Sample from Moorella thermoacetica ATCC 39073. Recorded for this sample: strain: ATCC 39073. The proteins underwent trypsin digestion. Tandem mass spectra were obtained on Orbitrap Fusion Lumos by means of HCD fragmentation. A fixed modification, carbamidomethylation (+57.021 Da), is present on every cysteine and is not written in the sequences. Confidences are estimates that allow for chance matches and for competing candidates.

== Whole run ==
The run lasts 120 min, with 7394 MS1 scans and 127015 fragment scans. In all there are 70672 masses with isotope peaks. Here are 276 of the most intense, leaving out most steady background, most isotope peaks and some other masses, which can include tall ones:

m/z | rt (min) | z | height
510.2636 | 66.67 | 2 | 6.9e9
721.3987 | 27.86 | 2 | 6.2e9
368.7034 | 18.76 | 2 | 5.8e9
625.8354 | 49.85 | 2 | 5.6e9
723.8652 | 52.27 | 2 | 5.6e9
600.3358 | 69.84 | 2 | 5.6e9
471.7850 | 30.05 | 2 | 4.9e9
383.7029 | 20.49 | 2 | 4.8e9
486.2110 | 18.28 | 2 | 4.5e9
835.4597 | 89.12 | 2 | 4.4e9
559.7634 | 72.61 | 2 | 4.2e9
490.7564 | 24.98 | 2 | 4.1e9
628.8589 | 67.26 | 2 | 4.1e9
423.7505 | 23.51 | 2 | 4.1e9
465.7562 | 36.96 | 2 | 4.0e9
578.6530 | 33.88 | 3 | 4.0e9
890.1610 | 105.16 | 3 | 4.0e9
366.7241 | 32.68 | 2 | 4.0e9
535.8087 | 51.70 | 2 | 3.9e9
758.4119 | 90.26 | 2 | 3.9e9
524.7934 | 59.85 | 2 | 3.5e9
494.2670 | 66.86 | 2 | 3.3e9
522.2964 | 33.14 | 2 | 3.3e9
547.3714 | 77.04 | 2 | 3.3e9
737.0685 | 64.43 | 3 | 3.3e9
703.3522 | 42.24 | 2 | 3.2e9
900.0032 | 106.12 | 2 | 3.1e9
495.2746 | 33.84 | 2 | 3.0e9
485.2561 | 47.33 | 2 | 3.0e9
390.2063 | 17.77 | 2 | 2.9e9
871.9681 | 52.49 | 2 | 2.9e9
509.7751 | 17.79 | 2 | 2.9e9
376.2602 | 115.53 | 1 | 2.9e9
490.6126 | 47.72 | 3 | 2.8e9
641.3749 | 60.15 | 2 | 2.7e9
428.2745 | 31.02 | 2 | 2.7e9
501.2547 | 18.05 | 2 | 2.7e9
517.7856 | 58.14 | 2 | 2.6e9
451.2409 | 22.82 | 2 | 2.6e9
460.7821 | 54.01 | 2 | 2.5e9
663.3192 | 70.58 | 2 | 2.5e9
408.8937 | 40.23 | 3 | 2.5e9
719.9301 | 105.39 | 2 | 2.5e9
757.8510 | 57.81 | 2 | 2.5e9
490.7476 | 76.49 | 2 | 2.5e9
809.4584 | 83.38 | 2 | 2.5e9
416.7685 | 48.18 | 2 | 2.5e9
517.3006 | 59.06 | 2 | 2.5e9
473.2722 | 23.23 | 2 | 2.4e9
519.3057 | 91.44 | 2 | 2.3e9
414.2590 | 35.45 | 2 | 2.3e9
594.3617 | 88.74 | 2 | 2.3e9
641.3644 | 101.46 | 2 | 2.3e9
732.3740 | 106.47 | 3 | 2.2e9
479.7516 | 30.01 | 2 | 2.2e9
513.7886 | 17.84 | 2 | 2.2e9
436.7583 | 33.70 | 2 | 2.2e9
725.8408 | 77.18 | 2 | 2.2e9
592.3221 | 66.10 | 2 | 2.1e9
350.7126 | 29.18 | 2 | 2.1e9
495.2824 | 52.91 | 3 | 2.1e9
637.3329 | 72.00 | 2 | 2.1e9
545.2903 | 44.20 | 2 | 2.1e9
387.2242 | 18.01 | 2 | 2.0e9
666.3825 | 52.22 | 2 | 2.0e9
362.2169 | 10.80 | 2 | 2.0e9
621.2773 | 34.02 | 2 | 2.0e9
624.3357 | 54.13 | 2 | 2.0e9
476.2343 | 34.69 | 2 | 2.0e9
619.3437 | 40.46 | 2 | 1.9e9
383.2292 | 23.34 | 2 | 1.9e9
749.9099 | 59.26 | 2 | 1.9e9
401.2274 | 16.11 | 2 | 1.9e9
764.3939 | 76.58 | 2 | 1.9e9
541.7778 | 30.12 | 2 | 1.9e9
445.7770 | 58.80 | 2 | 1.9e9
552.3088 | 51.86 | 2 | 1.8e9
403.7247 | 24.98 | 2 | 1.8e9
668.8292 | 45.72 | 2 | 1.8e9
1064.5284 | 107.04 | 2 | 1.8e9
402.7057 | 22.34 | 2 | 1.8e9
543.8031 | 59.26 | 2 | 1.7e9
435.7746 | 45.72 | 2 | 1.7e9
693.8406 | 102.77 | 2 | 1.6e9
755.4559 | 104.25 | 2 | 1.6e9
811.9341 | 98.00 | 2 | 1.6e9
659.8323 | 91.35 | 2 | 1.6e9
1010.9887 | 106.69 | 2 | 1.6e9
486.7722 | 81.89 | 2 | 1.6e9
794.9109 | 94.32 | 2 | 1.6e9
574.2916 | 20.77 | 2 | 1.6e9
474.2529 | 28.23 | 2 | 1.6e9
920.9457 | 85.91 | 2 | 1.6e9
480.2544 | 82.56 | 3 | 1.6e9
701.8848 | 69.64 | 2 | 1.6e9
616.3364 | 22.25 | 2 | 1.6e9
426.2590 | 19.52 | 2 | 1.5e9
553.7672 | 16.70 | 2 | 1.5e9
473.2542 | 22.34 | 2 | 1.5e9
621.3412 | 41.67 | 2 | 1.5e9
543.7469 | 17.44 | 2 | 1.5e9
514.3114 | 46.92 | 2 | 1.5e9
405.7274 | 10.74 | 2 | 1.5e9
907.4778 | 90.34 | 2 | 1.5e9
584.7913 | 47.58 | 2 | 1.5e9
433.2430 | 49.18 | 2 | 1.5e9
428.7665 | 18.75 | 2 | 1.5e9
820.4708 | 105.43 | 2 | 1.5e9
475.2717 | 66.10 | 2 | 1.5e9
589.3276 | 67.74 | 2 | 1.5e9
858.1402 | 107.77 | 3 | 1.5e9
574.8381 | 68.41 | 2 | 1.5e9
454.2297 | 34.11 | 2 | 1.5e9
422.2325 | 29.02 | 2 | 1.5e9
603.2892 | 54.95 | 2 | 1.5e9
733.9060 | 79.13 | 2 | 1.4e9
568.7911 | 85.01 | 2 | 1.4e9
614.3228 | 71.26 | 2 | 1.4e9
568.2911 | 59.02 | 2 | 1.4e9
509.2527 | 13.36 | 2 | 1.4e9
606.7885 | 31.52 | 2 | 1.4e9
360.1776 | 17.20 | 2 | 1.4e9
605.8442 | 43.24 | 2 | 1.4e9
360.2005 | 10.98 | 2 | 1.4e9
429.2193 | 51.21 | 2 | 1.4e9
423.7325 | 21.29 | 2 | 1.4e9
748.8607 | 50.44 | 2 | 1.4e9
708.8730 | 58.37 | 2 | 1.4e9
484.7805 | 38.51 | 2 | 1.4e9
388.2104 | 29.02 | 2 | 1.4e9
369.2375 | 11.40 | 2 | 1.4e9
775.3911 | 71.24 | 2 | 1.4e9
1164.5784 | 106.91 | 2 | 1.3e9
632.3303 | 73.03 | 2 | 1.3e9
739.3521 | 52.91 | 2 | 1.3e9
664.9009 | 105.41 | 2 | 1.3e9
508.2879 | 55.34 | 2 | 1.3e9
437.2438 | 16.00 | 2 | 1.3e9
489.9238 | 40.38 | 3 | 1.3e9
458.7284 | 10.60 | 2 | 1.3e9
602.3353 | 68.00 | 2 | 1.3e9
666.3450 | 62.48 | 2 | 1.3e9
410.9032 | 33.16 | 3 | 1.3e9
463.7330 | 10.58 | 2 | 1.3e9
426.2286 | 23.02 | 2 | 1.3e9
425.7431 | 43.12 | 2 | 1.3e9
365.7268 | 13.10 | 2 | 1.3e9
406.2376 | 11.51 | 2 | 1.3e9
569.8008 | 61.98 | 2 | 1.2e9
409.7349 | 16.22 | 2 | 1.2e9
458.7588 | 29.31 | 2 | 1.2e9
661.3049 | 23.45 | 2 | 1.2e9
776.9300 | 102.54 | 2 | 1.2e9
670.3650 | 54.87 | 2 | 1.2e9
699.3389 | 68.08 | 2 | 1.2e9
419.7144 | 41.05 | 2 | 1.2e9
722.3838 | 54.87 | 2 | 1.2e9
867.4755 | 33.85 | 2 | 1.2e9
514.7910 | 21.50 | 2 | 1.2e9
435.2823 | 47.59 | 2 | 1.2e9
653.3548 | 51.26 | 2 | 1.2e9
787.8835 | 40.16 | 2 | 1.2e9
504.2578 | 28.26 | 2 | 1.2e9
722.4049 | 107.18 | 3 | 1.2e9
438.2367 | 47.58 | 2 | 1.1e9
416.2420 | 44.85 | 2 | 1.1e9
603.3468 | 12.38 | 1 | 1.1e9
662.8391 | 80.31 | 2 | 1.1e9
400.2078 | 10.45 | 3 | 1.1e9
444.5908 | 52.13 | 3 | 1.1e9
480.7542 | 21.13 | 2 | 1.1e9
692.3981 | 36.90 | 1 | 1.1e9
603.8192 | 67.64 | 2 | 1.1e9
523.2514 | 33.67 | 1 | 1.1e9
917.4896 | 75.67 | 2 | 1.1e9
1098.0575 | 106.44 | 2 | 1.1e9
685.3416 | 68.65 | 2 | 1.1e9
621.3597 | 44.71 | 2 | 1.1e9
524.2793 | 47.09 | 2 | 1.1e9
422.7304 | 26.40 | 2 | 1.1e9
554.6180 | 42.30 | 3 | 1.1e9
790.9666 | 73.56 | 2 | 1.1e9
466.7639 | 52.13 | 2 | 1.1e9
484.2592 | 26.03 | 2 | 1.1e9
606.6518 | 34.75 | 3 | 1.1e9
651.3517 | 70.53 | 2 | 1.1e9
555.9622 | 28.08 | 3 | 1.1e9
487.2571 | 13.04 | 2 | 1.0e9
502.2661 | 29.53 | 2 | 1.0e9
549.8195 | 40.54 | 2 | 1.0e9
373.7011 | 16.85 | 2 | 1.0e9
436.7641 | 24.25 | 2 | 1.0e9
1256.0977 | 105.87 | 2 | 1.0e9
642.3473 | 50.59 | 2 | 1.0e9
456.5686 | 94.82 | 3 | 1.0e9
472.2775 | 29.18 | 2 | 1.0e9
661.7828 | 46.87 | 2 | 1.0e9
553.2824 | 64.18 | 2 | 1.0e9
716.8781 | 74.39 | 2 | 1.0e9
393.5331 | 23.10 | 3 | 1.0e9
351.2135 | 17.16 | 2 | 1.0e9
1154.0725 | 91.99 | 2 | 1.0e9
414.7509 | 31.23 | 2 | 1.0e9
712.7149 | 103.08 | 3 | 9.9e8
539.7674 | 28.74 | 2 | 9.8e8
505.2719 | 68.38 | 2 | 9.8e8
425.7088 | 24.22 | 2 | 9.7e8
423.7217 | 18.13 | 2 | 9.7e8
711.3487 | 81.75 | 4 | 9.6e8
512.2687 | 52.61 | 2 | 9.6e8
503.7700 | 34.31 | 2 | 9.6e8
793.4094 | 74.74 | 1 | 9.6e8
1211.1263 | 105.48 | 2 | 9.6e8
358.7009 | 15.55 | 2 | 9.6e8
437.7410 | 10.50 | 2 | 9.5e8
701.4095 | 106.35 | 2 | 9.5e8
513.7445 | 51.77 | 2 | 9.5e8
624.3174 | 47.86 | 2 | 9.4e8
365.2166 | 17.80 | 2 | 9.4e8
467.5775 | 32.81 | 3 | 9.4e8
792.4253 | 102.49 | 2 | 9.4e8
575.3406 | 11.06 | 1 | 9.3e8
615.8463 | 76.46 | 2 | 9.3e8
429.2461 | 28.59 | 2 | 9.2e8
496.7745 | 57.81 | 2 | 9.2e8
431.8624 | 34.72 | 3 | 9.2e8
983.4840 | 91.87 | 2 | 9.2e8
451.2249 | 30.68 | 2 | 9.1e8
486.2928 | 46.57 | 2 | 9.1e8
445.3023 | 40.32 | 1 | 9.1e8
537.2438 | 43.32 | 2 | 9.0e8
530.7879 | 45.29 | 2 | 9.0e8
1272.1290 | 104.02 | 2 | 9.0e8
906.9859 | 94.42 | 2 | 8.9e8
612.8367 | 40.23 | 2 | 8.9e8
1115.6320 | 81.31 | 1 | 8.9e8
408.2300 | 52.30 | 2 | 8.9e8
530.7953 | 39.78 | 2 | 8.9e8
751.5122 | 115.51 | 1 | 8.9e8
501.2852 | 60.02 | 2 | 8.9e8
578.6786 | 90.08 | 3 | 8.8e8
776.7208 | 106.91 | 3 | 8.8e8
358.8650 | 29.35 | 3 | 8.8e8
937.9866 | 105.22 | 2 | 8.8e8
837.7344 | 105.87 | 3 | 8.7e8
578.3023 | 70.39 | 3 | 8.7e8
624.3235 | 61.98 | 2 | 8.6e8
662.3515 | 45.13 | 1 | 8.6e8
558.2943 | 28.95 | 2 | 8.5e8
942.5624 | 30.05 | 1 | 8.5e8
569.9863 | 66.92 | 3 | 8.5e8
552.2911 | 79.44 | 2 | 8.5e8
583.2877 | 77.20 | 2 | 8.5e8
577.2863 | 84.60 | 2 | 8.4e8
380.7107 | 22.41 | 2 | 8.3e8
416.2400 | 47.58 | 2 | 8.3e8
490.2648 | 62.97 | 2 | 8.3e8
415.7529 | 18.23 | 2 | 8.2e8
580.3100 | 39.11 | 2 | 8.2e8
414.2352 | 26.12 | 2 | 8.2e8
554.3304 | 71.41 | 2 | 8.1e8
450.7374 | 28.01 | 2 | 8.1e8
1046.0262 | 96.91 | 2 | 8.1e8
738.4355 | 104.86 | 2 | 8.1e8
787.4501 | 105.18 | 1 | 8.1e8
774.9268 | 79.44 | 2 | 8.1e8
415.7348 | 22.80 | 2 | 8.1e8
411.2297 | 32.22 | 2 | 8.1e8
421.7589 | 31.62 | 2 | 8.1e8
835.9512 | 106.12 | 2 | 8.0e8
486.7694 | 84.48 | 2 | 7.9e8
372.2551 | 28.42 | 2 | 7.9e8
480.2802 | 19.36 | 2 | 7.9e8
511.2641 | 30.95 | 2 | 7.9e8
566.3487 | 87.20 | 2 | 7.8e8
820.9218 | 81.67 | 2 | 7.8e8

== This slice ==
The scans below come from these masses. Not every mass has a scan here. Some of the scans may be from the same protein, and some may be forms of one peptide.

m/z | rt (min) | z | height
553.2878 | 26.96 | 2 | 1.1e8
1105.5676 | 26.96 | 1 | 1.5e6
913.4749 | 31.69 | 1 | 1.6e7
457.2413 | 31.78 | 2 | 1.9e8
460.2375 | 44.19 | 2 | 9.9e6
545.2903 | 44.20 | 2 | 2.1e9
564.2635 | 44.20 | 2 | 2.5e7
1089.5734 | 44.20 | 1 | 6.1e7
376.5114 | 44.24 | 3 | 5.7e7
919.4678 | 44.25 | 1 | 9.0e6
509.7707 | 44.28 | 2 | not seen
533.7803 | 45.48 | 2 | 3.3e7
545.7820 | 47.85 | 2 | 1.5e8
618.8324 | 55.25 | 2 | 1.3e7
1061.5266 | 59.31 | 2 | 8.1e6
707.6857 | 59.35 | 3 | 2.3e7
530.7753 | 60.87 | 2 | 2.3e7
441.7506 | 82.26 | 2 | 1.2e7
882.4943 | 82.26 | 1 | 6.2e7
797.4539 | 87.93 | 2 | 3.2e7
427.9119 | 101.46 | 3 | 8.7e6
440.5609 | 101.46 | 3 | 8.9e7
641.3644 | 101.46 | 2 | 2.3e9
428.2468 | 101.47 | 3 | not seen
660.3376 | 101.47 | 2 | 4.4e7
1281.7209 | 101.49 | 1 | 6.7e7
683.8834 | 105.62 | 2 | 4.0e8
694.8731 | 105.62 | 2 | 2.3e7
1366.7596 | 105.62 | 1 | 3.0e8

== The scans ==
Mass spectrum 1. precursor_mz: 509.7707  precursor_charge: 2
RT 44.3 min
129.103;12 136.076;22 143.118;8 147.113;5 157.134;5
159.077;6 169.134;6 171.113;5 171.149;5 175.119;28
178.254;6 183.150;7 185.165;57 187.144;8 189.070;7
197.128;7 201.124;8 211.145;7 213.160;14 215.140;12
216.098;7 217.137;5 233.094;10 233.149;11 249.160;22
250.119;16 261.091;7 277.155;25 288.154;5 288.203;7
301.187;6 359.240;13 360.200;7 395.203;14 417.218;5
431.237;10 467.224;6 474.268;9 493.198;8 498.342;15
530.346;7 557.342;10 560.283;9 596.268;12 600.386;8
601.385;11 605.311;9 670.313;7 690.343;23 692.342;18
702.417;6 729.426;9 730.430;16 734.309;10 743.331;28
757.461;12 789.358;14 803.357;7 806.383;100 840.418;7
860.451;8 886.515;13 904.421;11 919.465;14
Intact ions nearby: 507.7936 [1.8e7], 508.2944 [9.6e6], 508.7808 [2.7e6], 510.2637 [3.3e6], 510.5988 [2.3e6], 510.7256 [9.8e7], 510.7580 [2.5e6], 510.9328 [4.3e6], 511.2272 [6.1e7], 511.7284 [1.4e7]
Interpreted peaks: 175.12 -> y1 +R; 288.20 -> y2 +I; 359.24 -> y3 +A; 474.27 -> y4 +D; 605.31 -> y5 +M; 692.34 -> y6 +S; 806.38 -> y7 +N; 919.47 -> y8 +I; 213.16 -> b2 +VI; 789.36 -> y7-NH3; 185.17 -> a2
Candidate sequences:
- VINSMDAIR [99%]

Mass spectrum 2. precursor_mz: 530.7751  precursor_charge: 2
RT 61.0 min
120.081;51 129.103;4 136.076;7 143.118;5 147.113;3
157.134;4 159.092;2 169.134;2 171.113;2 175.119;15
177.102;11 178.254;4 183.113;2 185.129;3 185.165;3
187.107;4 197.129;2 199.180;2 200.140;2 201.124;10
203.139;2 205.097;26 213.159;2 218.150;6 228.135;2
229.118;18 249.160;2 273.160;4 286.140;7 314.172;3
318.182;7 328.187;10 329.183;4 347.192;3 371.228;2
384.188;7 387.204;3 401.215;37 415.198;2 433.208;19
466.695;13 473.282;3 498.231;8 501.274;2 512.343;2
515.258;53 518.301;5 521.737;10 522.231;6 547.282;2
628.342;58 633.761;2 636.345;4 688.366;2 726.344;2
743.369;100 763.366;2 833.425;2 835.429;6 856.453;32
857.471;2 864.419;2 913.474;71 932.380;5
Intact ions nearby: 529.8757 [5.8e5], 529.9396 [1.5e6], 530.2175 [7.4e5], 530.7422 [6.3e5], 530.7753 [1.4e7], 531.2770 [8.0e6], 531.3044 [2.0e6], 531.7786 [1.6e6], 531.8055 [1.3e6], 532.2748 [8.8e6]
Interpreted peaks: 175.12 -> y1 +R; 401.22 -> y3 +PE; 515.26 -> y4 +N; 628.34 -> y5 +I; 743.37 -> y6 +D; 856.45 -> y7 +L; 913.47 -> y8 +G; 205.10 -> b2 +FG; 318.18 -> b3 +L; 433.21 -> b4 +D; 384.19 -> y3-NH3; 498.23 -> y4-NH3; 726.34 -> y6-NH3; 415.20 -> b4-H2O; 177.10 -> a2; 143.12 -> int(GL-CO); 171.11 -> int(GL); 200.14 -> int(IN-CO); 201.12 -> int(LD-CO); 228.14 -> int(IN); 229.12 -> int(LD); 286.14 -> int(GLD); 120.08 -> imm(F)
Candidate sequences:
- FGLDINPER [99%]

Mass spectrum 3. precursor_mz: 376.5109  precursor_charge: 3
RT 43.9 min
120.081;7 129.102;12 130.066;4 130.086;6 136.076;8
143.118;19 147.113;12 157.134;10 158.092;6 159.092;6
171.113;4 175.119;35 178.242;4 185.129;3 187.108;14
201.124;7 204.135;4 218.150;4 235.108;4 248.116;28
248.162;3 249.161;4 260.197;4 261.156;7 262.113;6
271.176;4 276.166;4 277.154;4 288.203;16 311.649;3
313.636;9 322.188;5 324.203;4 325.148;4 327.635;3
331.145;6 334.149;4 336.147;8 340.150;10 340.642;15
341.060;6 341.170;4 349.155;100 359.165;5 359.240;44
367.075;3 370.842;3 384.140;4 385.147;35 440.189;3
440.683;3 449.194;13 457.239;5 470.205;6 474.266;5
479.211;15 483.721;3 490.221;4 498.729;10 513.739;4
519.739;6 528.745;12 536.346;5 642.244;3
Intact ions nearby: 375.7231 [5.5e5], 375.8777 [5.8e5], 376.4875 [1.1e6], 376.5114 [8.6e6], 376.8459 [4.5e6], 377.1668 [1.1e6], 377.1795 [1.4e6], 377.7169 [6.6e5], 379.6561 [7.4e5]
Relative to scan 1, the neutral mass is about 108.98 Da heavier. Recurring here: scan 1's y1, y2 and y3.
Interpreted peaks: 175.12 -> y1 +R; 288.20 -> y2 +I; 359.24 -> y3 +A; 479.21 -> y8^2; 528.75 -> y9^2 +V; 171.11 -> b2 +AV; 158.09 -> y1-NH3; 271.18 -> y2-NH3; 470.21 -> y8-H2O^2; 519.74 -> y9-H2O^2; 143.12 -> a2
Candidate sequences:
- AVINSMDAIR, carrying a calcium ion in place of two protons (+37.947 Da) at an undetermined site [90%]

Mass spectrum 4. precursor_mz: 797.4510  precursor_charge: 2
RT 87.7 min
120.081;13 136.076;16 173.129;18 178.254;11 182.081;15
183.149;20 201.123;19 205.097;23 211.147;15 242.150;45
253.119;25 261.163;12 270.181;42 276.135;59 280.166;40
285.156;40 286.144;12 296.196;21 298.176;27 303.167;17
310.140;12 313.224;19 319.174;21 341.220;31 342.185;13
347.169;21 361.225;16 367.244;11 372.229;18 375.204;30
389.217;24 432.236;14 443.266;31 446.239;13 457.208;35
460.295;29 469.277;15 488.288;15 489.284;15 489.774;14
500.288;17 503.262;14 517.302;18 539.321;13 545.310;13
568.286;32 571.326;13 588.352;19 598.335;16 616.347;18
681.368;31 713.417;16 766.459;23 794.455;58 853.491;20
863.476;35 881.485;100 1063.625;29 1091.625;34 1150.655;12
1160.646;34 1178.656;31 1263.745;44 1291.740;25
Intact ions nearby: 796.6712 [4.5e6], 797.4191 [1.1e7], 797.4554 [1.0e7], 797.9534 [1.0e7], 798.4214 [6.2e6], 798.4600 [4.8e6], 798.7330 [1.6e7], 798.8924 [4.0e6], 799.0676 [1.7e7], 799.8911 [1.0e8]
Interpreted peaks: 303.17 -> y3 +QGV; 713.42 -> y7; 342.19 -> b3 +ARN; 568.29 -> b5 +PE; 681.37 -> b6 +I; 794.46 -> b7 +L; 881.49 -> b8 +S; 489.77 -> b9^2 +P; 1091.63 -> b10 +L; 1178.66 -> b11 +S; 1291.74 -> b12 +L; 285.16 -> y3-H2O; 389.22 -> b7-NH3^2; 863.48 -> b8-H2O; 1160.65 -> b11-H2O; 766.46 -> a7; 853.49 -> a8; 1063.63 -> a10; 1150.66 -> a11; 1263.75 -> a12; 280.17 -> int(LSP-H2O); 298.18 -> int(LSP); 539.32 -> int(PLSLQ)
Candidate sequences:
- ARNPEILSPLSLQGV [99%]

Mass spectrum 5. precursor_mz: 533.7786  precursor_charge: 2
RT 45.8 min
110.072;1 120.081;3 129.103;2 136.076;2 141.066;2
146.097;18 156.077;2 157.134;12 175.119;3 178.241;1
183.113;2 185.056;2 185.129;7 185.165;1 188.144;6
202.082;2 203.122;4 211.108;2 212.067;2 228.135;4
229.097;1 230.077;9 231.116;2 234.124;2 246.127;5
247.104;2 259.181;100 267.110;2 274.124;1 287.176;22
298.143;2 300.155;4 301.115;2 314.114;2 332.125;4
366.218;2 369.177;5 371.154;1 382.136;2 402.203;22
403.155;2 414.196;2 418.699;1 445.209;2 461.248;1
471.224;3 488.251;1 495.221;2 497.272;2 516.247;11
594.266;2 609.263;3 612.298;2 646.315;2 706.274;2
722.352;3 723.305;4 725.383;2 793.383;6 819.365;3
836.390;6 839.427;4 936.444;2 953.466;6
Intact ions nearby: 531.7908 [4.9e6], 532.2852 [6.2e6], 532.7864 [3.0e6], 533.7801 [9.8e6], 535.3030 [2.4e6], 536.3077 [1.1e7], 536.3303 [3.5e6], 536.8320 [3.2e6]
Interpreted peaks: 497.27 -> y4; 612.30 -> y5 +D; 725.38 -> y6 +L; 839.43 -> y7 +N; 953.47 -> y8 +N; 228.14 -> b2 +IN; 836.39 -> b7; 418.70 -> b7^2; 936.44 -> y8-NH3; 211.11 -> b2-NH3; 819.37 -> b7-NH3; 110.07 -> imm(H)
Candidate sequences:
- INNLDHELV [90%]

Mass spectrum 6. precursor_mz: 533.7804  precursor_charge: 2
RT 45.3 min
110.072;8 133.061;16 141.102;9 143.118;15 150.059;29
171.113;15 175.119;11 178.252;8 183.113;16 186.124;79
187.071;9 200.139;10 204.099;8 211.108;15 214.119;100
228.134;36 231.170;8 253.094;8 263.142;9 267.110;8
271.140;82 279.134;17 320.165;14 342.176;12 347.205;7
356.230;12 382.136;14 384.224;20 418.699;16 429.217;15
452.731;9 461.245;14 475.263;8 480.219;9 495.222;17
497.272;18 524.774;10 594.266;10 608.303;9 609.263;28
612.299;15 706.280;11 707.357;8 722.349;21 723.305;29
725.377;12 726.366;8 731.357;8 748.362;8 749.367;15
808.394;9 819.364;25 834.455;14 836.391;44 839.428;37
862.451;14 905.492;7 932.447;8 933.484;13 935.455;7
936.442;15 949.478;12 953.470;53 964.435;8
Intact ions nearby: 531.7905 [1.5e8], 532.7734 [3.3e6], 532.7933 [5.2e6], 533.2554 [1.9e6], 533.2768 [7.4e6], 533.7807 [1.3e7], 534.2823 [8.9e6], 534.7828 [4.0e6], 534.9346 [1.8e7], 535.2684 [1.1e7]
The same precursor as scan 5 and at about the same time. Shared peaks include scan 5's b2, b7, b7^2, y4, y5, y6, y7 and y8.
Interpreted peaks: 231.17 -> y2 +LV; 497.27 -> y4 +HE; 612.30 -> y5 +D; 725.38 -> y6 +L; 839.43 -> y7 +N; 953.47 -> y8 +N; 228.13 -> b2 +IN; 342.18 -> b3 +N; 836.39 -> b7; 418.70 -> b7^2; 949.48 -> b8 +L; 935.46 -> y8-H2O; 936.44 -> y8-NH3; 211.11 -> b2-NH3; 819.36 -> b7-NH3; 932.45 -> b8-NH3; 200.14 -> a2; 808.39 -> a7; 524.77 -> precursor-H2O^2; 382.14 -> int(DHE); 480.22 -> int(NLDH); 495.22 -> int(LDHE); 110.07 -> imm(H)
Candidate sequences:
- INNLDHELV [99%]

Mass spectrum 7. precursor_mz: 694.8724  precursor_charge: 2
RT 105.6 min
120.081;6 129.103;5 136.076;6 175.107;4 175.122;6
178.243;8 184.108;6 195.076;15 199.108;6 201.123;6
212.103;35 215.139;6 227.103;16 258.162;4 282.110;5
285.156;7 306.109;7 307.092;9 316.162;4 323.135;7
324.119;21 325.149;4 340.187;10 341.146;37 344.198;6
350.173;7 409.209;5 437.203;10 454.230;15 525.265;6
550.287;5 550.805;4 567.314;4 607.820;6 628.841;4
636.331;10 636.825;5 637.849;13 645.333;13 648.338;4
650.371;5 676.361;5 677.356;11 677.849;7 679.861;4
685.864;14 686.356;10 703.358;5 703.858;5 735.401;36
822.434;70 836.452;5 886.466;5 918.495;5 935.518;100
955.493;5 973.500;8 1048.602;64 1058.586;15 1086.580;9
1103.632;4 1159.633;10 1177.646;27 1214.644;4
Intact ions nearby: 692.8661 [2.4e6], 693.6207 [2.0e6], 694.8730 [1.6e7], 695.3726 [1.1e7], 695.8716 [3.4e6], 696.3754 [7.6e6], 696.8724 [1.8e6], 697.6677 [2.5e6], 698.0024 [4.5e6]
Interpreted peaks: none
Candidate sequences: none found

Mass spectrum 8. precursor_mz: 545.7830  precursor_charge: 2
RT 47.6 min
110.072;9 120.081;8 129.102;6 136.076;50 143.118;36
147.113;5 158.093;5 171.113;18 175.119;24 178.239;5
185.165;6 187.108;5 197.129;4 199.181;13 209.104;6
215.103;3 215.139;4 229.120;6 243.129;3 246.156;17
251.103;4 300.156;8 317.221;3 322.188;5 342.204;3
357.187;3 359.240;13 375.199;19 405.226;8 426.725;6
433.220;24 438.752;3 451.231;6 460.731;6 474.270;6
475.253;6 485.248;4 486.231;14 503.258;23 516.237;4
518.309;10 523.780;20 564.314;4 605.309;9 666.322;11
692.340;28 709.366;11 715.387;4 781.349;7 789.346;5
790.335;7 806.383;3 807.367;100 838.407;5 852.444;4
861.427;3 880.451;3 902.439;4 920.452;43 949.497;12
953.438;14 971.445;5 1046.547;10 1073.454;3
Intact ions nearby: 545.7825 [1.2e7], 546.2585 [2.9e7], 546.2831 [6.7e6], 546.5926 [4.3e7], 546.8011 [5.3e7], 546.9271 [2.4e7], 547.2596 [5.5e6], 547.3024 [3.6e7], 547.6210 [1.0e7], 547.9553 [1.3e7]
Relative to scan 3, the neutral mass is about 36.96 Da lighter. Recurring here: that scan's b2, y1 and y3. Shifted by that mass, divided by the ion's charge: that scan's y8^2 to 460.73.
Interpreted peaks: 175.12 -> y1 +R; 359.24 -> y3 +AI; 474.27 -> y4 +D; 605.31 -> y5 +M; 692.34 -> y6 +S; 807.37 -> y7 +N(deam); 920.45 -> y8 +I; 460.73 -> y8^2; 171.11 -> b2 +AV; 158.09 -> y1-NH3; 790.34 -> y7-NH3; 902.44 -> y8-H2O; 143.12 -> a2; 229.12 -> int(IN(deam)); 300.16 -> int(DAI)
Candidate sequences:
- AVIN(deam)SMDAIR [99%]

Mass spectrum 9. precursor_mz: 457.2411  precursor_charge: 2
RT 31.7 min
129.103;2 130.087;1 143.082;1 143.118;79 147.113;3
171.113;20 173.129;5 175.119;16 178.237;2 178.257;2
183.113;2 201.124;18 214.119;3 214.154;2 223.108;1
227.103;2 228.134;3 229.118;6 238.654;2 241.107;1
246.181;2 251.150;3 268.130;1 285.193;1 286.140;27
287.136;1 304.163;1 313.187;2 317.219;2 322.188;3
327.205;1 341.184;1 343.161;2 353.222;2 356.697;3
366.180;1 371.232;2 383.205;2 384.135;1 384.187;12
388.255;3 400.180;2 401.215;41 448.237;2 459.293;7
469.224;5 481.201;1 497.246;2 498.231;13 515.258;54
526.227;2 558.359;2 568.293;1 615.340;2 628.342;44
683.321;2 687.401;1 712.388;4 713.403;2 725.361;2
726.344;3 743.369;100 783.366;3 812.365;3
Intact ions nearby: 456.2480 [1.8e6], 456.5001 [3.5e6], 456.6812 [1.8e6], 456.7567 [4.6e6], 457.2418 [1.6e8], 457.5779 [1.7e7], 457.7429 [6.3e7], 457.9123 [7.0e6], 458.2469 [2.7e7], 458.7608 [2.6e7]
Relative to scan 2, the neutral mass is about 147.07 Da lighter. Recurring here: that scan's y1, y3, y4, y5 and y6. Shifted by that mass: that scan's b3 to 171.11 (b2 here), b4 to 286.14 (b3 here).
Interpreted peaks: 175.12 -> y1 +R; 304.16 -> y2 +E; 401.22 -> y3 +P; 515.26 -> y4 +N; 628.34 -> y5 +I; 743.37 -> y6 +D; 171.11 -> b2 +GL; 286.14 -> b3 +D; 287.14 -> y2-NH3; 383.21 -> y3-H2O; 384.19 -> y3-NH3; 497.25 -> y4-H2O; 498.23 -> y4-NH3; 725.36 -> y6-H2O; 726.34 -> y6-NH3; 268.13 -> b3-H2O; 143.12 -> a2; 448.24 -> precursor-H2O^2; 201.12 -> int(LD-CO); 227.10 -> int(PE); 228.13 -> int(IN); 229.12 -> int(LD); 343.16 -> int(DIN)
Candidate sequences:
- GLDINPER [99%]

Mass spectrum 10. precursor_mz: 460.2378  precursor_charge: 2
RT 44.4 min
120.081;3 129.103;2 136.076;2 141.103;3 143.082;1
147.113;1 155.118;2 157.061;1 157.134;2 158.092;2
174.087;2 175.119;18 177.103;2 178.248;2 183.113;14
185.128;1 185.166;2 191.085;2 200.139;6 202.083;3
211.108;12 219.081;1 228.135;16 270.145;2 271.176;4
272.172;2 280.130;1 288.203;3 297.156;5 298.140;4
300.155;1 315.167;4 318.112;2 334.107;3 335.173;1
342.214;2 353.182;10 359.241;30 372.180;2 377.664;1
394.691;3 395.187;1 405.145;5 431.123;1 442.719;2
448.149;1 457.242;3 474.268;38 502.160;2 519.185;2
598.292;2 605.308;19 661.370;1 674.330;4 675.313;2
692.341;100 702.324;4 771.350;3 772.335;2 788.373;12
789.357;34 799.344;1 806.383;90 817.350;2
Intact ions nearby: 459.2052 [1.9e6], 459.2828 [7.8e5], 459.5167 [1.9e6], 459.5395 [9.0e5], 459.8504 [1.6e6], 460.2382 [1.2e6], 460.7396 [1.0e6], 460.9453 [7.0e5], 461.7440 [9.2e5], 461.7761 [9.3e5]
Against scan 1, this peptide measures about 99.07 Da lighter. Recurring here: that scan's y1, y2, y3, y4, y5, y6 and y7.
Interpreted peaks: 175.12 -> y1 +R; 288.20 -> y2 +I; 359.24 -> y3 +A; 474.27 -> y4 +D; 605.31 -> y5 +M; 692.34 -> y6 +S; 806.38 -> y7 +N; 228.14 -> b2 +IN; 315.17 -> b3 +S; 158.09 -> y1-NH3; 271.18 -> y2-NH3; 342.21 -> y3-NH3; 457.24 -> y4-NH3; 674.33 -> y6-H2O; 675.31 -> y6-NH3; 788.37 -> y7-H2O; 789.36 -> y7-NH3; 394.69 -> y7-H2O^2; 211.11 -> b2-NH3; 297.16 -> b3-H2O; 298.14 -> b3-NH3; 200.14 -> a2; 157.13 -> int(AI-CO); 174.09 -> int(NS-CO); 185.13 -> int(AI); 191.09 -> int(SM-CO); 202.08 -> int(NS); 219.08 -> int(SM); 300.16 -> int(DAI); 318.11 -> int(MDA); 334.11 -> int(SMD); 405.15 -> int(SMDA); 448.15 -> int(NSMD)
Candidate sequences:
- INSMDAIR [99%]

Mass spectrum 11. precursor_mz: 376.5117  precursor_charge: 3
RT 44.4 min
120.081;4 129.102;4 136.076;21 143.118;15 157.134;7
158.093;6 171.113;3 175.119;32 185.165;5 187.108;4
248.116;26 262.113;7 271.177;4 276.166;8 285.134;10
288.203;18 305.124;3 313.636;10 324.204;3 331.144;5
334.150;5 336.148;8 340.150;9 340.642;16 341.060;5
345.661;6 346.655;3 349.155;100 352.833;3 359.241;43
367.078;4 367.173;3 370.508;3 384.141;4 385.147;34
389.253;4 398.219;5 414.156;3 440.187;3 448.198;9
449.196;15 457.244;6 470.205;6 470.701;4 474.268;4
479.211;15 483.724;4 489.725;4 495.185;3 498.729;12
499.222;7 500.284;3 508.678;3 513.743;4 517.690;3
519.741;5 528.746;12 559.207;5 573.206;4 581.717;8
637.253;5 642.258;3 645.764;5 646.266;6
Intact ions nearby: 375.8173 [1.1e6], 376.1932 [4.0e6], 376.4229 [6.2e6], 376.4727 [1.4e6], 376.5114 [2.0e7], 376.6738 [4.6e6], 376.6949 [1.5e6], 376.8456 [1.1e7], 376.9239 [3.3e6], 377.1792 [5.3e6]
Same precursor as scan 3 and at about the same time. Recurring here: scan 3's b2, y1, y2, y3, y8^2 and y9^2.
Interpreted peaks: 175.12 -> y1 +R; 288.20 -> y2 +I; 359.24 -> y3 +A; 479.21 -> y8^2; 528.75 -> y9^2 +V; 352.83 -> y9^3; 171.11 -> b2 +AV; 158.09 -> y1-NH3; 271.18 -> y2-NH3; 495.19 -> y4-NH3; 414.16 -> y7-NH3^2; 470.21 -> y8-H2O^2; 470.70 -> y8-NH3^2; 519.74 -> y9-H2O^2; 143.12 -> a2; 370.51 -> precursor-H2O^3
Candidate sequences:
- AVINSMDAIR with a calcium ion in place of two protons (+37.947 Da) (unlocalised) [90%]

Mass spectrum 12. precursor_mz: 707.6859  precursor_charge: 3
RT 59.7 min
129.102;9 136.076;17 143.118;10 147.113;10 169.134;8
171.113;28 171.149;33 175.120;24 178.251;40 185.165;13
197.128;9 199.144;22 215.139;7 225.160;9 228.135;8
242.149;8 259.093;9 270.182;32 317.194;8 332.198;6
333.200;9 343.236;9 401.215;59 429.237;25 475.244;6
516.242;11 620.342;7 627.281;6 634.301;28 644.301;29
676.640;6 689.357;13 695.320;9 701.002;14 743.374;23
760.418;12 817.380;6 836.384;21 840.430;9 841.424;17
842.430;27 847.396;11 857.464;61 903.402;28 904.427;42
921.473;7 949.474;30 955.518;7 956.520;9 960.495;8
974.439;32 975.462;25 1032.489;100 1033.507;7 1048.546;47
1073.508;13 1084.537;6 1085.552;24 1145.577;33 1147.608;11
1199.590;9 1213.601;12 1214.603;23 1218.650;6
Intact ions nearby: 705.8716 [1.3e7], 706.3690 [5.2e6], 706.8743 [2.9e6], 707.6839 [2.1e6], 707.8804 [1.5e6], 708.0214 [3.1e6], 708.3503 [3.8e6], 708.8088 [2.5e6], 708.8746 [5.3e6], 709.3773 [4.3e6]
Against scan 6, the neutral mass is about 1054.49 Da heavier. The peaks in common include scan 6's b2, b7 and b8.
Interpreted peaks: 175.12 -> y1 +R; 401.22 -> y3 +PE; 516.24 -> y4 +D; 644.30 -> y5 +Q; 743.37 -> y6 +V; 903.40 -> y7 +C; 974.44 -> y8 +A; 1073.51 -> y9 +V; 228.14 -> b2 +IN; 836.38 -> b7; 949.47 -> b8 +L; 475.24 -> b8^2; 1048.55 -> b9 +V; 1147.61 -> b10 +V; 1218.65 -> b11 +A
Candidate sequences:
- INNLDHELVVACVQDPER [99%]
Likely co-fragmented peptide: VAVIGAGNVAMDAAR, charge 2, m/z 707.88; its peaks: 171.11 -> b2; 270.18 -> b3; 317.19 -> y3; 634.30 -> y6; 904.43 -> y9; 1032.49 -> y11; 1145.58 -> y12

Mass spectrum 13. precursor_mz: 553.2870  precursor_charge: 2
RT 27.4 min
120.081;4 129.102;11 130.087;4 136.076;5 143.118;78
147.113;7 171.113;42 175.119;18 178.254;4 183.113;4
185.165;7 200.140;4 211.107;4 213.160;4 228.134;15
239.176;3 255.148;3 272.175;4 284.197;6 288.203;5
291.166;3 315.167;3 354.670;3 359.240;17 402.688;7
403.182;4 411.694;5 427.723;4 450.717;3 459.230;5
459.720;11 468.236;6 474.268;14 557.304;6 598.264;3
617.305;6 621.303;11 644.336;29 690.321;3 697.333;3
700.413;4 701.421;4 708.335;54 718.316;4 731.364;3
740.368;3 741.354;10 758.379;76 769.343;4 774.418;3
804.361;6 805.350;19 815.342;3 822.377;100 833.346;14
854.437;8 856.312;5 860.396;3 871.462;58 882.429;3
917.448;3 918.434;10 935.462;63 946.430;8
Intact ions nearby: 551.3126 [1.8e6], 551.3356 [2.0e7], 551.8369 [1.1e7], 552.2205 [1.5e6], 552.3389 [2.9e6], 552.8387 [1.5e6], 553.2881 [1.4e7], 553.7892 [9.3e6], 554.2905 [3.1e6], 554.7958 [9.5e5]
Compared with scan 8, this peptide measures about 15.01 Da heavier. Shared peaks include scan 8's b2, y1, y3 and y4. Moved by the same mass, divided by the ion's charge: scan 8's y7 to 822.38, y8 to 935.46, y8^2 to 468.24.
Interpreted peaks: 175.12 -> y1 +R; 288.20 -> y2 +I; 359.24 -> y3 +A; 474.27 -> y4 +D; 621.30 -> y5 +M(ox); 708.34 -> y6 +S; 354.67 -> y6^2; 822.38 -> y7 +N; 411.69 -> y7^2; 935.46 -> y8 +I; 468.24 -> y8^2; 171.11 -> b2 +AV; 284.20 -> b3 +I; 557.30 -> y5-CH4SO; 644.34 -> y6-CH4SO; 690.32 -> y6-H2O; 758.38 -> y7-CH4SO; 804.36 -> y7-H2O; 805.35 -> y7-NH3; 402.69 -> y7-H2O^2; 403.18 -> y7-NH3^2; 871.46 -> y8-CH4SO; 917.45 -> y8-H2O; 918.43 -> y8-NH3; 459.23 -> y8-H2O^2; 459.72 -> y8-NH3^2; 143.12 -> a2; 185.17 -> int(VI-CO); 200.14 -> int(IN-CO); 213.16 -> int(VI); 228.13 -> int(IN); 315.17 -> int(INS)
Candidate sequences:
- AVINSM(ox)DAIR [99%]

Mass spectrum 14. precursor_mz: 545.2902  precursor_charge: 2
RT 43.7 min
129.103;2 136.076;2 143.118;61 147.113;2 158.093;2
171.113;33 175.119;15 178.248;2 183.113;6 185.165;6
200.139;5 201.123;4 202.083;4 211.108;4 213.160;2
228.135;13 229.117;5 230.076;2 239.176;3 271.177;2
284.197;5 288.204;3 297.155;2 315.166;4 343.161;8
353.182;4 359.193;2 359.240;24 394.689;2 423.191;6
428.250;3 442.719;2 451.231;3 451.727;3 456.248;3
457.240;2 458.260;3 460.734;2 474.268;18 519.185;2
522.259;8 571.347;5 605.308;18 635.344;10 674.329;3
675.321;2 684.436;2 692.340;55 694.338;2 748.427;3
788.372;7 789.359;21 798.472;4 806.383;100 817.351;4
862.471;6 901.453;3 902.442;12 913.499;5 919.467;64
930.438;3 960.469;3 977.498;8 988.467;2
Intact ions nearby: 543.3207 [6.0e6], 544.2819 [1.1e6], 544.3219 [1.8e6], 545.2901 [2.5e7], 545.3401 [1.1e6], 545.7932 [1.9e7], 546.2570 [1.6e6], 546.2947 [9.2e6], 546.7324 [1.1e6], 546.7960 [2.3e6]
Relative to scan 8, this peptide measures about 0.99 Da lighter. The peaks in common include that scan's b2, y1, y3, y4, y5 and y6. Shifted by that mass: scan 8's y7 to 806.38, y8 to 919.47.
Interpreted peaks: 175.12 -> y1 +R; 288.20 -> y2 +I; 359.24 -> y3 +A; 474.27 -> y4 +D; 605.31 -> y5 +M; 692.34 -> y6 +S; 806.38 -> y7 +N; 919.47 -> y8 +I; 171.11 -> b2 +AV; 284.20 -> b3 +I; 158.09 -> y1-NH3; 271.18 -> y2-NH3; 457.24 -> y4-NH3; 674.33 -> y6-H2O; 788.37 -> y7-H2O; 789.36 -> y7-NH3; 394.69 -> y7-H2O^2; 901.45 -> y8-H2O; 902.44 -> y8-NH3; 451.23 -> y8-H2O^2; 451.73 -> y8-NH3^2; 143.12 -> a2; 185.17 -> int(VI-CO); 200.14 -> int(IN-CO); 202.08 -> int(NS); 213.16 -> int(VI); 228.14 -> int(IN); 297.16 -> int(INS-H2O); 315.17 -> int(INS)
Candidate sequences:
- AVINSMDAIR [99%]
Likely co-fragmented peptide: IDNLLVM(ox)EK, charge 2, m/z 545.80; its peaks: 147.11 -> y1; 229.12 -> b2; 343.16 -> b3; 423.19 -> y3; 456.25 -> b4; 522.26 -> y4; 635.34 -> y5; 748.43 -> y6; 862.47 -> y7; 977.50 -> y8

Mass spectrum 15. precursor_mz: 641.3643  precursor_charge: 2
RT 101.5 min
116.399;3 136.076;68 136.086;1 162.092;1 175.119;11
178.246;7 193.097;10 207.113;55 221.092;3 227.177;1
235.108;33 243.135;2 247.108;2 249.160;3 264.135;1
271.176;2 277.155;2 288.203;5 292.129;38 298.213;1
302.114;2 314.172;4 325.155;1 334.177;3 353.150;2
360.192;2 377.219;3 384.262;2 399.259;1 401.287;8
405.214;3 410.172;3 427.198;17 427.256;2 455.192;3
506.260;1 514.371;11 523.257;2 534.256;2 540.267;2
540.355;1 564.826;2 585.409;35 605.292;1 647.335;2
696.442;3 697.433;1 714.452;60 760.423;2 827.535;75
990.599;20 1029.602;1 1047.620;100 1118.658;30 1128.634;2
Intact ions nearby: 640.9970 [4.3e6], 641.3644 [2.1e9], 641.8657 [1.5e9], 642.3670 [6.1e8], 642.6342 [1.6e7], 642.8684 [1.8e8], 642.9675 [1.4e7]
Interpreted peaks: 175.12 -> y1 +R; 288.20 -> y2 +I; 401.29 -> y3 +L; 514.37 -> y4 +L; 585.41 -> y5 +A; 714.45 -> y6 +E; 827.54 -> y7 +L; 990.60 -> y8 +Y; 1047.62 -> y9 +G; 1118.66 -> y10 +A; 235.11 -> b2 +YA; 292.13 -> b3 +G; 455.19 -> b4 +Y; 271.18 -> y2-NH3; 384.26 -> y3-NH3; 696.44 -> y6-H2O; 1029.60 -> y9-H2O; 207.11 -> a2; 264.14 -> a3; 427.20 -> a4; 193.10 -> int(GY-CO); 221.09 -> int(GY); 227.18 -> int(LL); 243.14 -> int(LE); 249.16 -> int(YL-CO); 277.16 -> int(YL); 298.21 -> int(ALL); 314.17 -> int(LEA); 334.18 -> int(GYL); 405.21 -> int(AGYL); 427.26 -> int(LEAL); 136.08 -> imm(Y)
Candidate sequences:
- YAGYLEALLIR [99%]

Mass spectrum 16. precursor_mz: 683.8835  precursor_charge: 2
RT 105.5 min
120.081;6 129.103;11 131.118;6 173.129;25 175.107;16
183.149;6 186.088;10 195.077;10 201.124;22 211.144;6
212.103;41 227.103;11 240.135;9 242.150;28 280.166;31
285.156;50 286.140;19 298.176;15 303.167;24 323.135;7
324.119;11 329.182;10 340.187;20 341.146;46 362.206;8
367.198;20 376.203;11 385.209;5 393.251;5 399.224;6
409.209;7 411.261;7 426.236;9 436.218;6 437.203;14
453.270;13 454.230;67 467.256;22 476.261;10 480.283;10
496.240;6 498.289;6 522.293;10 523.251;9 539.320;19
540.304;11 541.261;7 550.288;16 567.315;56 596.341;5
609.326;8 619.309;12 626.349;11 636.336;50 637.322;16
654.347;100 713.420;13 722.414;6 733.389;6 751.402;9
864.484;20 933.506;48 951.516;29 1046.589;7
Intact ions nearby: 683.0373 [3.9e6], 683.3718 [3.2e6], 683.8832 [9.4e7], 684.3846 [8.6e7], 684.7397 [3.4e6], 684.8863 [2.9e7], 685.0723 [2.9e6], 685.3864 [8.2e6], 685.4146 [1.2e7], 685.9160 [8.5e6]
Relative to scan 4, the neutral mass is about 227.13 Da lighter. Recurring here: that scan's y3 and y7. Moved by the same mass: scan 4's b5 to 341.15 (b3 here), b6 to 454.23 (b4 here), b7 to 567.32 (b5 here), b8 to 654.35 (b6 here), b10 to 864.48 (b8 here).
Interpreted peaks: 175.11 -> y2 +GV; 303.17 -> y3 +Q; 713.42 -> y7; 212.10 -> b2 +NP; 341.15 -> b3 +E; 454.23 -> b4 +I; 567.32 -> b5 +L; 654.35 -> b6 +S; 751.40 -> b7 +P; 864.48 -> b8 +L; 951.52 -> b9 +S; 285.16 -> y3-H2O; 286.14 -> y3-NH3; 399.22 -> y4-NH3; 195.08 -> b2-NH3; 323.14 -> b3-H2O; 324.12 -> b3-NH3; 436.22 -> b4-H2O; 437.20 -> b4-NH3; 550.29 -> b5-NH3; 636.34 -> b6-H2O; 637.32 -> b6-NH3; 733.39 -> b7-H2O; 933.51 -> b9-H2O; 1046.59 -> b10-H2O; 426.24 -> a4; 539.32 -> a5; 626.35 -> a6; 173.13 -> int(LS-CO); 183.15 -> int(PL-CO); 186.09 -> int(QG); 201.12 -> int(LS); 211.14 -> int(PL); 227.10 -> int(PE); 242.15 -> int(LQ); 280.17 -> int(LSP-H2O); 298.18 -> int(LSP); 329.18 -> int(SLQ); 340.19 -> int(PEI); 385.21 -> int(SPLS); 411.26 -> int(ILSP); 453.27 -> int(PEIL); 540.30 -> int(PEILS); 596.34 -> int(PLSLQG)
Candidate sequences:
- NPEILSPLSLQGV [99%]

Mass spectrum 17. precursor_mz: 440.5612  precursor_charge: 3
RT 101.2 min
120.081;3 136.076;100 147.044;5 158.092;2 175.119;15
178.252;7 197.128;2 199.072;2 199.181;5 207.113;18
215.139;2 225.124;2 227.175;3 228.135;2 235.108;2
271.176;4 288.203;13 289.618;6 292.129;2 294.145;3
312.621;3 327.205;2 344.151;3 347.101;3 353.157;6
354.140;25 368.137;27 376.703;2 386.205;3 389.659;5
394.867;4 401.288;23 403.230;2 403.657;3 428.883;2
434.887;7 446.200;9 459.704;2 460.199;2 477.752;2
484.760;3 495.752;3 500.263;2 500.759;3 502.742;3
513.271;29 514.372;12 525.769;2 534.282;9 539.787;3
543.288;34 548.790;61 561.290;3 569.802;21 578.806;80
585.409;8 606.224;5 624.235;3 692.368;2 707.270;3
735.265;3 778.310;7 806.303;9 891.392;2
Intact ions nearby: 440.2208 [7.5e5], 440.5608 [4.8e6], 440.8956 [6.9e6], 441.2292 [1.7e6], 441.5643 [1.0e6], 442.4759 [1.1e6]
Compared with scan 15, the neutral mass is about 37.95 Da heavier. Recurring here: that scan's b2, b3, y1, y2, y3, y4 and y5.
Interpreted peaks: 175.12 -> y1 +R; 288.20 -> y2 +I; 401.29 -> y3 +L; 514.37 -> y4 +L; 585.41 -> y5 +A; 376.70 -> y6^2 +E(ca); 543.29 -> y9^2 +GYL; 578.81 -> y10^2 +A; 386.21 -> y10^3; 235.11 -> b2 +YA; 292.13 -> b3 +G; 735.27 -> b6 +YLE(ca); 806.30 -> b7 +A; 158.09 -> y1-NH3; 271.18 -> y2-NH3; 534.28 -> y9-H2O^2; 569.80 -> y10-H2O^2; 207.11 -> a2; 707.27 -> a6; 778.31 -> a7; 434.89 -> precursor-NH3^3; 199.18 -> int(LL-CO); 227.18 -> int(LL); 136.08 -> imm(Y)
Candidate sequences:
- YAGYLEALLIR, carrying a calcium ion in place of two protons (+37.947 Da) at an undetermined site [90%]

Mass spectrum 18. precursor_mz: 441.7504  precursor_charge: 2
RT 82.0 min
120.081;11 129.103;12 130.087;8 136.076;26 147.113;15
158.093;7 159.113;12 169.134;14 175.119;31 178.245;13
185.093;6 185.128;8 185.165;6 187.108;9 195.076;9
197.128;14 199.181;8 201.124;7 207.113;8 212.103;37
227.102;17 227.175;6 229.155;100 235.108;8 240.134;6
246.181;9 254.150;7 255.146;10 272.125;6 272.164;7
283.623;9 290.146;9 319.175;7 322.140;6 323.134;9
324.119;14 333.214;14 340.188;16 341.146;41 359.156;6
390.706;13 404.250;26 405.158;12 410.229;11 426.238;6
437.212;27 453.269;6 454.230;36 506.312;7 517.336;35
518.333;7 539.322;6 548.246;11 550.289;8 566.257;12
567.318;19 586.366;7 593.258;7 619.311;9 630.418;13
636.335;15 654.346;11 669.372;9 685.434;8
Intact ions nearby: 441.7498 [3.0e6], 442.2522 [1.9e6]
Against scan 16, this peptide measures about 484.27 Da lighter. Shared peaks include scan 16's b2, b3, b4, b5 and b6. Moved by the same mass: scan 16's y7 to 229.16 (y2 here).
Interpreted peaks: 229.16 -> y2 +PL; 212.10 -> b2 +NP; 341.15 -> b3 +E; 454.23 -> b4 +I; 567.32 -> b5 +L; 654.35 -> b6 +S; 195.08 -> b2-NH3; 323.13 -> b3-H2O; 324.12 -> b3-NH3; 550.29 -> b5-NH3; 636.34 -> b6-H2O; 426.24 -> a4; 539.32 -> a5; 340.19 -> int(PEI); 453.27 -> int(PEIL)
Candidate sequences:
- NPEILSPL [95%]

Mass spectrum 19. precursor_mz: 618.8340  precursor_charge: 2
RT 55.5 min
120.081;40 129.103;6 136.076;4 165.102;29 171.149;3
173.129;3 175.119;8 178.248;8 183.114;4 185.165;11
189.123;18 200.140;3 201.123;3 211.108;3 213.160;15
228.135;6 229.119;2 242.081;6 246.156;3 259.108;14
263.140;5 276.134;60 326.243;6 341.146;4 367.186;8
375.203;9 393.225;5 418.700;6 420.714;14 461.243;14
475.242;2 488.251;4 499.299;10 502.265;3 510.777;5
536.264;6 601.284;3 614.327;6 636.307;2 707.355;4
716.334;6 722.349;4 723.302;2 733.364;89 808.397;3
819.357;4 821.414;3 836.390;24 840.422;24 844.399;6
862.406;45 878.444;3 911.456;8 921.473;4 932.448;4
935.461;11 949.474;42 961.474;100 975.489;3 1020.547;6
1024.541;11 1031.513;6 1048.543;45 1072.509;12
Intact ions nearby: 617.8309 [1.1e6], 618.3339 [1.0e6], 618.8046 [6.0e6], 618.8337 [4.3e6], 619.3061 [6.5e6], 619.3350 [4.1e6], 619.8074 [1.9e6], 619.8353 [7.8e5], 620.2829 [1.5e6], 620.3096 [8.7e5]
Compared with scan 6, the neutral mass is about 170.11 Da heavier. Shared peaks include that scan's b2, b7, b7^2 and b8.
Interpreted peaks: 189.12 -> y2 +VA; 228.14 -> b2 +IN; 707.36 -> b6; 836.39 -> b7 +E; 418.70 -> b7^2; 949.47 -> b8 +L; 475.24 -> b8^2; 1048.54 -> b9 +V; 211.11 -> b2-NH3; 819.36 -> b7-NH3; 932.45 -> b8-NH3; 1031.51 -> b9-NH3; 200.14 -> a2; 808.40 -> a7; 1020.55 -> a9
Candidate sequences:
- INNLDHELVVA [98%]

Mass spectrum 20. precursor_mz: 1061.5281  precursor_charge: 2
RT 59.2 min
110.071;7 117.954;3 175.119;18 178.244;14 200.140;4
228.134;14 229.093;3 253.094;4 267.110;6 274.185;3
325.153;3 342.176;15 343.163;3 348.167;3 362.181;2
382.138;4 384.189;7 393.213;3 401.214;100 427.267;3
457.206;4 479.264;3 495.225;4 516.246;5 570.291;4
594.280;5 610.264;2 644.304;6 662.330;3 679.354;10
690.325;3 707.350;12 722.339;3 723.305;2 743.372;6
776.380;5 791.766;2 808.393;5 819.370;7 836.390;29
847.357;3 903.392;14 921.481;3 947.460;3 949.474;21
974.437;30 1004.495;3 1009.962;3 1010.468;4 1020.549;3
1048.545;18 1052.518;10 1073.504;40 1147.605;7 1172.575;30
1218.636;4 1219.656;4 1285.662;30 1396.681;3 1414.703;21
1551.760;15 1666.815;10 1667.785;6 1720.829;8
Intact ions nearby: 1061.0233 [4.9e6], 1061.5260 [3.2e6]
Interpreted peaks: 175.12 -> y1 +R; 401.21 -> y3 +PE; 516.25 -> y4 +D; 644.30 -> y5 +Q; 743.37 -> y6 +V; 903.39 -> y7 +C; 974.44 -> y8 +A; 1073.50 -> y9 +V; 1172.58 -> y10 +V; 1285.66 -> y11 +L; 1414.70 -> y12 +E; 1551.76 -> y13 +H; 776.38 -> y13^2; 1666.82 -> y14 +D; 947.46 -> y16^2 +NL; 1004.50 -> y17^2 +N; 228.13 -> b2 +IN; 342.18 -> b3 +N; 570.29 -> b5 +LD; 707.35 -> b6 +H; 836.39 -> b7 +E; 949.47 -> b8 +L; 1048.55 -> b9 +V; 1147.61 -> b10 +V; 1218.64 -> b11 +A; 1720.83 -> b15; 384.19 -> y3-NH3; 1396.68 -> y12-H2O; 325.15 -> b3-NH3; 690.33 -> b6-NH3; 819.37 -> b7-NH3; 200.14 -> a2; 679.35 -> a6; 808.39 -> a7; 921.48 -> a8; 1020.55 -> a9; 1052.52 -> precursor-NH3^2; 229.09 -> int(NN); 253.09 -> int(DH); 267.11 -> int(HE); 343.16 -> int(NLD); 382.14 -> int(DHE); 457.21 -> int(NNLD); 479.26 -> int(HELV); 110.07 -> imm(H)
Candidate sequences:
- INNLDHELVVACVQDPER picked at isotope +1 [99%]

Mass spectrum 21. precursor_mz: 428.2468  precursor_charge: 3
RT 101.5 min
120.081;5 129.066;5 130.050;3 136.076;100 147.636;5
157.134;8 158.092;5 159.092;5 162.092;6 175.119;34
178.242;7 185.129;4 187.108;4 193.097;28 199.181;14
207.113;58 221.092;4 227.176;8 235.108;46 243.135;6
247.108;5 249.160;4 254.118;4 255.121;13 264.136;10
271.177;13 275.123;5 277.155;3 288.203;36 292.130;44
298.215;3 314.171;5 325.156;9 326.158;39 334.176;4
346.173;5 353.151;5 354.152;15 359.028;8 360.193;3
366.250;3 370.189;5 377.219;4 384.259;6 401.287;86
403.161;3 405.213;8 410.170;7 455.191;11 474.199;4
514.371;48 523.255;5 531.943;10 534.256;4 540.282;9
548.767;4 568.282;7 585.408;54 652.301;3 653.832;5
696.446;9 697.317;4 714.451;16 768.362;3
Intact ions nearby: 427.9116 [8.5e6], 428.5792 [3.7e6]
Interpreted peaks: 175.12 -> y1 +R; 288.20 -> y2 +I; 401.29 -> y3 +L; 514.37 -> y4 +L; 585.41 -> y5 +A; 714.45 -> y6 +E; 235.11 -> b2 +YA; 292.13 -> b3 +G; 455.19 -> b4 +Y; 568.28 -> b5 +L; 697.32 -> b6 +E; 768.36 -> b7 +A; 158.09 -> y1-NH3; 271.18 -> y2-NH3; 384.26 -> y3-NH3; 696.45 -> y6-H2O; 207.11 -> a2; 264.14 -> a3; 540.28 -> a5; 129.07 -> int(AG); 157.13 -> int(AL-CO); 185.13 -> int(AL); 193.10 -> int(GY-CO); 199.18 -> int(LL-CO); 221.09 -> int(GY); 227.18 -> int(LL); 243.14 -> int(LE); 249.16 -> int(YL-CO); 277.16 -> int(YL); 298.22 -> int(ALL); 314.17 -> int(LEA); 334.18 -> int(GYL); 405.21 -> int(AGYL); 136.08 -> imm(Y)
Candidate sequences:
- YAGYLEALLIR picked at isotope +1 [99%]

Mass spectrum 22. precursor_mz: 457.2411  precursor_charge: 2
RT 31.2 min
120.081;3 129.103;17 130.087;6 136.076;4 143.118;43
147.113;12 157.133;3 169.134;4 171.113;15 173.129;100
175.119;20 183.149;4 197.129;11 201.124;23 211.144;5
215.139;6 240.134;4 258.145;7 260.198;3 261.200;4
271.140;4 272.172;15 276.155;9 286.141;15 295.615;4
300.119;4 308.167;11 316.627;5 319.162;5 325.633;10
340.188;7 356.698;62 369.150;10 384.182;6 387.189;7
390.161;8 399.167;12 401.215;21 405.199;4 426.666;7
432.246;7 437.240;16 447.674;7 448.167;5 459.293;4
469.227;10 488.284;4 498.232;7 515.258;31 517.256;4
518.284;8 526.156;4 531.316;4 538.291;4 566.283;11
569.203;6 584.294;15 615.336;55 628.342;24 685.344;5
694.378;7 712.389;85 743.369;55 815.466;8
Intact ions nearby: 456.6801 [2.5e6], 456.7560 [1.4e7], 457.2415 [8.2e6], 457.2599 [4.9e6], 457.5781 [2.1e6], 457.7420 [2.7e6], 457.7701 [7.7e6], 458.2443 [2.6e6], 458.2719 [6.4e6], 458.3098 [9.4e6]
Same precursor as scan 9 and at about the same time. The peaks in common include scan 9's b2, b3, y1, y3, y4, y5 and y6.
Interpreted peaks: 175.12 -> y1 +R; 401.22 -> y3 +PE; 515.26 -> y4 +N; 628.34 -> y5 +I; 743.37 -> y6 +D; 171.11 -> b2 +GL; 286.14 -> b3 +D; 498.23 -> y4-NH3; 143.12 -> a2; 258.15 -> a3
Candidate sequences:
- GLDINPER [99%]

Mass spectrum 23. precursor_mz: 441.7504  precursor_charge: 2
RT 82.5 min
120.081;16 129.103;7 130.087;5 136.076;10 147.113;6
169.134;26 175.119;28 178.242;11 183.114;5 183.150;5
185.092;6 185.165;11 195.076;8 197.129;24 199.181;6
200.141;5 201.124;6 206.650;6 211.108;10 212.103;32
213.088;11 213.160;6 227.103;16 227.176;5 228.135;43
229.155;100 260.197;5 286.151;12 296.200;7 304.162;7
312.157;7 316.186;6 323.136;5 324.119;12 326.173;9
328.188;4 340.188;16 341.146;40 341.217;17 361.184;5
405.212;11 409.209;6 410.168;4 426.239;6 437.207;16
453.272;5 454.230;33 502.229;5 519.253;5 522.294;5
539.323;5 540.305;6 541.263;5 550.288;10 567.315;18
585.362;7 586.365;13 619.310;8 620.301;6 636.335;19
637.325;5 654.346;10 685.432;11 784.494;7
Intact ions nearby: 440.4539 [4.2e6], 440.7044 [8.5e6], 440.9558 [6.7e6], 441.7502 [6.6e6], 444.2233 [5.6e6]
The same precursor as scan 18. Shared peaks include that scan's b2, b3, b4, b5, b6 and y2.
Interpreted peaks: 229.16 -> y2 +PL; 316.19 -> y3 +S; 212.10 -> b2 +NP; 341.15 -> b3 +E; 454.23 -> b4 +I; 567.32 -> b5 +L; 654.35 -> b6 +S; 195.08 -> b2-NH3; 323.14 -> b3-H2O; 324.12 -> b3-NH3; 437.21 -> b4-NH3; 550.29 -> b5-NH3; 636.34 -> b6-H2O; 637.33 -> b6-NH3; 340.19 -> int(PEI); 453.27 -> int(PEIL); 540.31 -> int(PEILS)
Candidate sequences:
- NPEILSPL [98%]

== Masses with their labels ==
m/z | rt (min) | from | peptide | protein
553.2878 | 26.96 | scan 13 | AVINSM(ox)DAIR | Xylose isomerase (Q2RGW7)
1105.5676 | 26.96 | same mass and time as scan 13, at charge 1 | AVINSM(ox)DAIR | Xylose isomerase (Q2RGW7)
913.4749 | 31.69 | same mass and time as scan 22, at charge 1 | GLDINPER | Xylose isomerase (Q2RGW7)
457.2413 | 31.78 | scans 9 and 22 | GLDINPER | Xylose isomerase (Q2RGW7)
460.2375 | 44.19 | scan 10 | INSMDAIR | Xylose isomerase (Q2RGW7)
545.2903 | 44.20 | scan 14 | AVINSMDAIR | Xylose isomerase (Q2RGW7)
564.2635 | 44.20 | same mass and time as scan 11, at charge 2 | AVINSMDAIR + a calcium ion in place of two protons (+37.947 Da) (site open) | Xylose isomerase (Q2RGW7)
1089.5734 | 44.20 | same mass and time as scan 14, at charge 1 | AVINSMDAIR | Xylose isomerase (Q2RGW7)
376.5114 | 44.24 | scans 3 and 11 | AVINSMDAIR and a calcium ion in place of two protons (+37.947 Da), position not fixed by the fragments | Xylose isomerase (Q2RGW7)
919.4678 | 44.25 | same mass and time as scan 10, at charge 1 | INSMDAIR | Xylose isomerase (Q2RGW7)
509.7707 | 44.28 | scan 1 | VINSMDAIR | Xylose isomerase (Q2RGW7)
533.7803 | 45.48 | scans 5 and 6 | INNLDHELV | Xylose isomerase (Q2RGW7)
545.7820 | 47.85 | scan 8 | AVIN(deam)SMDAIR | Xylose isomerase (Q2RGW7)
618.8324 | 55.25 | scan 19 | INNLDHELVVA | Xylose isomerase (Q2RGW7)
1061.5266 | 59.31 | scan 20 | INNLDHELVVACVQDPER picked at isotope +1 | Xylose isomerase (Q2RGW7)
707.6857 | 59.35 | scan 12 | INNLDHELVVACVQDPER | Xylose isomerase (Q2RGW7)
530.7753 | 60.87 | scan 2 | FGLDINPER | Xylose isomerase (Q2RGW7)
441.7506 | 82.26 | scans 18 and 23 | NPEILSPL | Xylose isomerase (Q2RGW7)
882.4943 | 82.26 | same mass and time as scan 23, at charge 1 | NPEILSPL | Xylose isomerase (Q2RGW7)
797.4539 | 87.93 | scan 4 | ARNPEILSPLSLQGV | Xylose isomerase (Q2RGW7)
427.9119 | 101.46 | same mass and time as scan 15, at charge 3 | YAGYLEALLIR | Xylose isomerase (Q2RGW7)
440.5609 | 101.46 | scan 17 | YAGYLEALLIR with a calcium ion in place of two protons (+37.947 Da) (unlocalised) | Xylose isomerase (Q2RGW7)
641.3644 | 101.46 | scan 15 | YAGYLEALLIR | Xylose isomerase (Q2RGW7)
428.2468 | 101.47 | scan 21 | YAGYLEALLIR picked at isotope +1 | Xylose isomerase (Q2RGW7)
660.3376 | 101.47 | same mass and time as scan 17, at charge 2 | YAGYLEALLIR + a calcium ion in place of two protons (+37.947 Da) (site open) | Xylose isomerase (Q2RGW7)
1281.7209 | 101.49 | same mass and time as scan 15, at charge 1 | YAGYLEALLIR | Xylose isomerase (Q2RGW7)
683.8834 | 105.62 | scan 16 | NPEILSPLSLQGV | Xylose isomerase (Q2RGW7)
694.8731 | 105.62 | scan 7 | unassigned | -
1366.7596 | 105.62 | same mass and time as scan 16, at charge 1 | NPEILSPLSLQGV | Xylose isomerase (Q2RGW7)

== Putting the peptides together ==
- Scans 1, 2, 3, 4, 5, 6, 8, 9, 10, 11, 12, 13, 14, 15, 16, 17, 18, 19, 20, 21, 22 and 23: 12 peptides of Xylose isomerase (Moth_2026, Q2RGW7). These scans cover residues 306-314, 320-329, 335-363 and 366-380 of its 380 residues.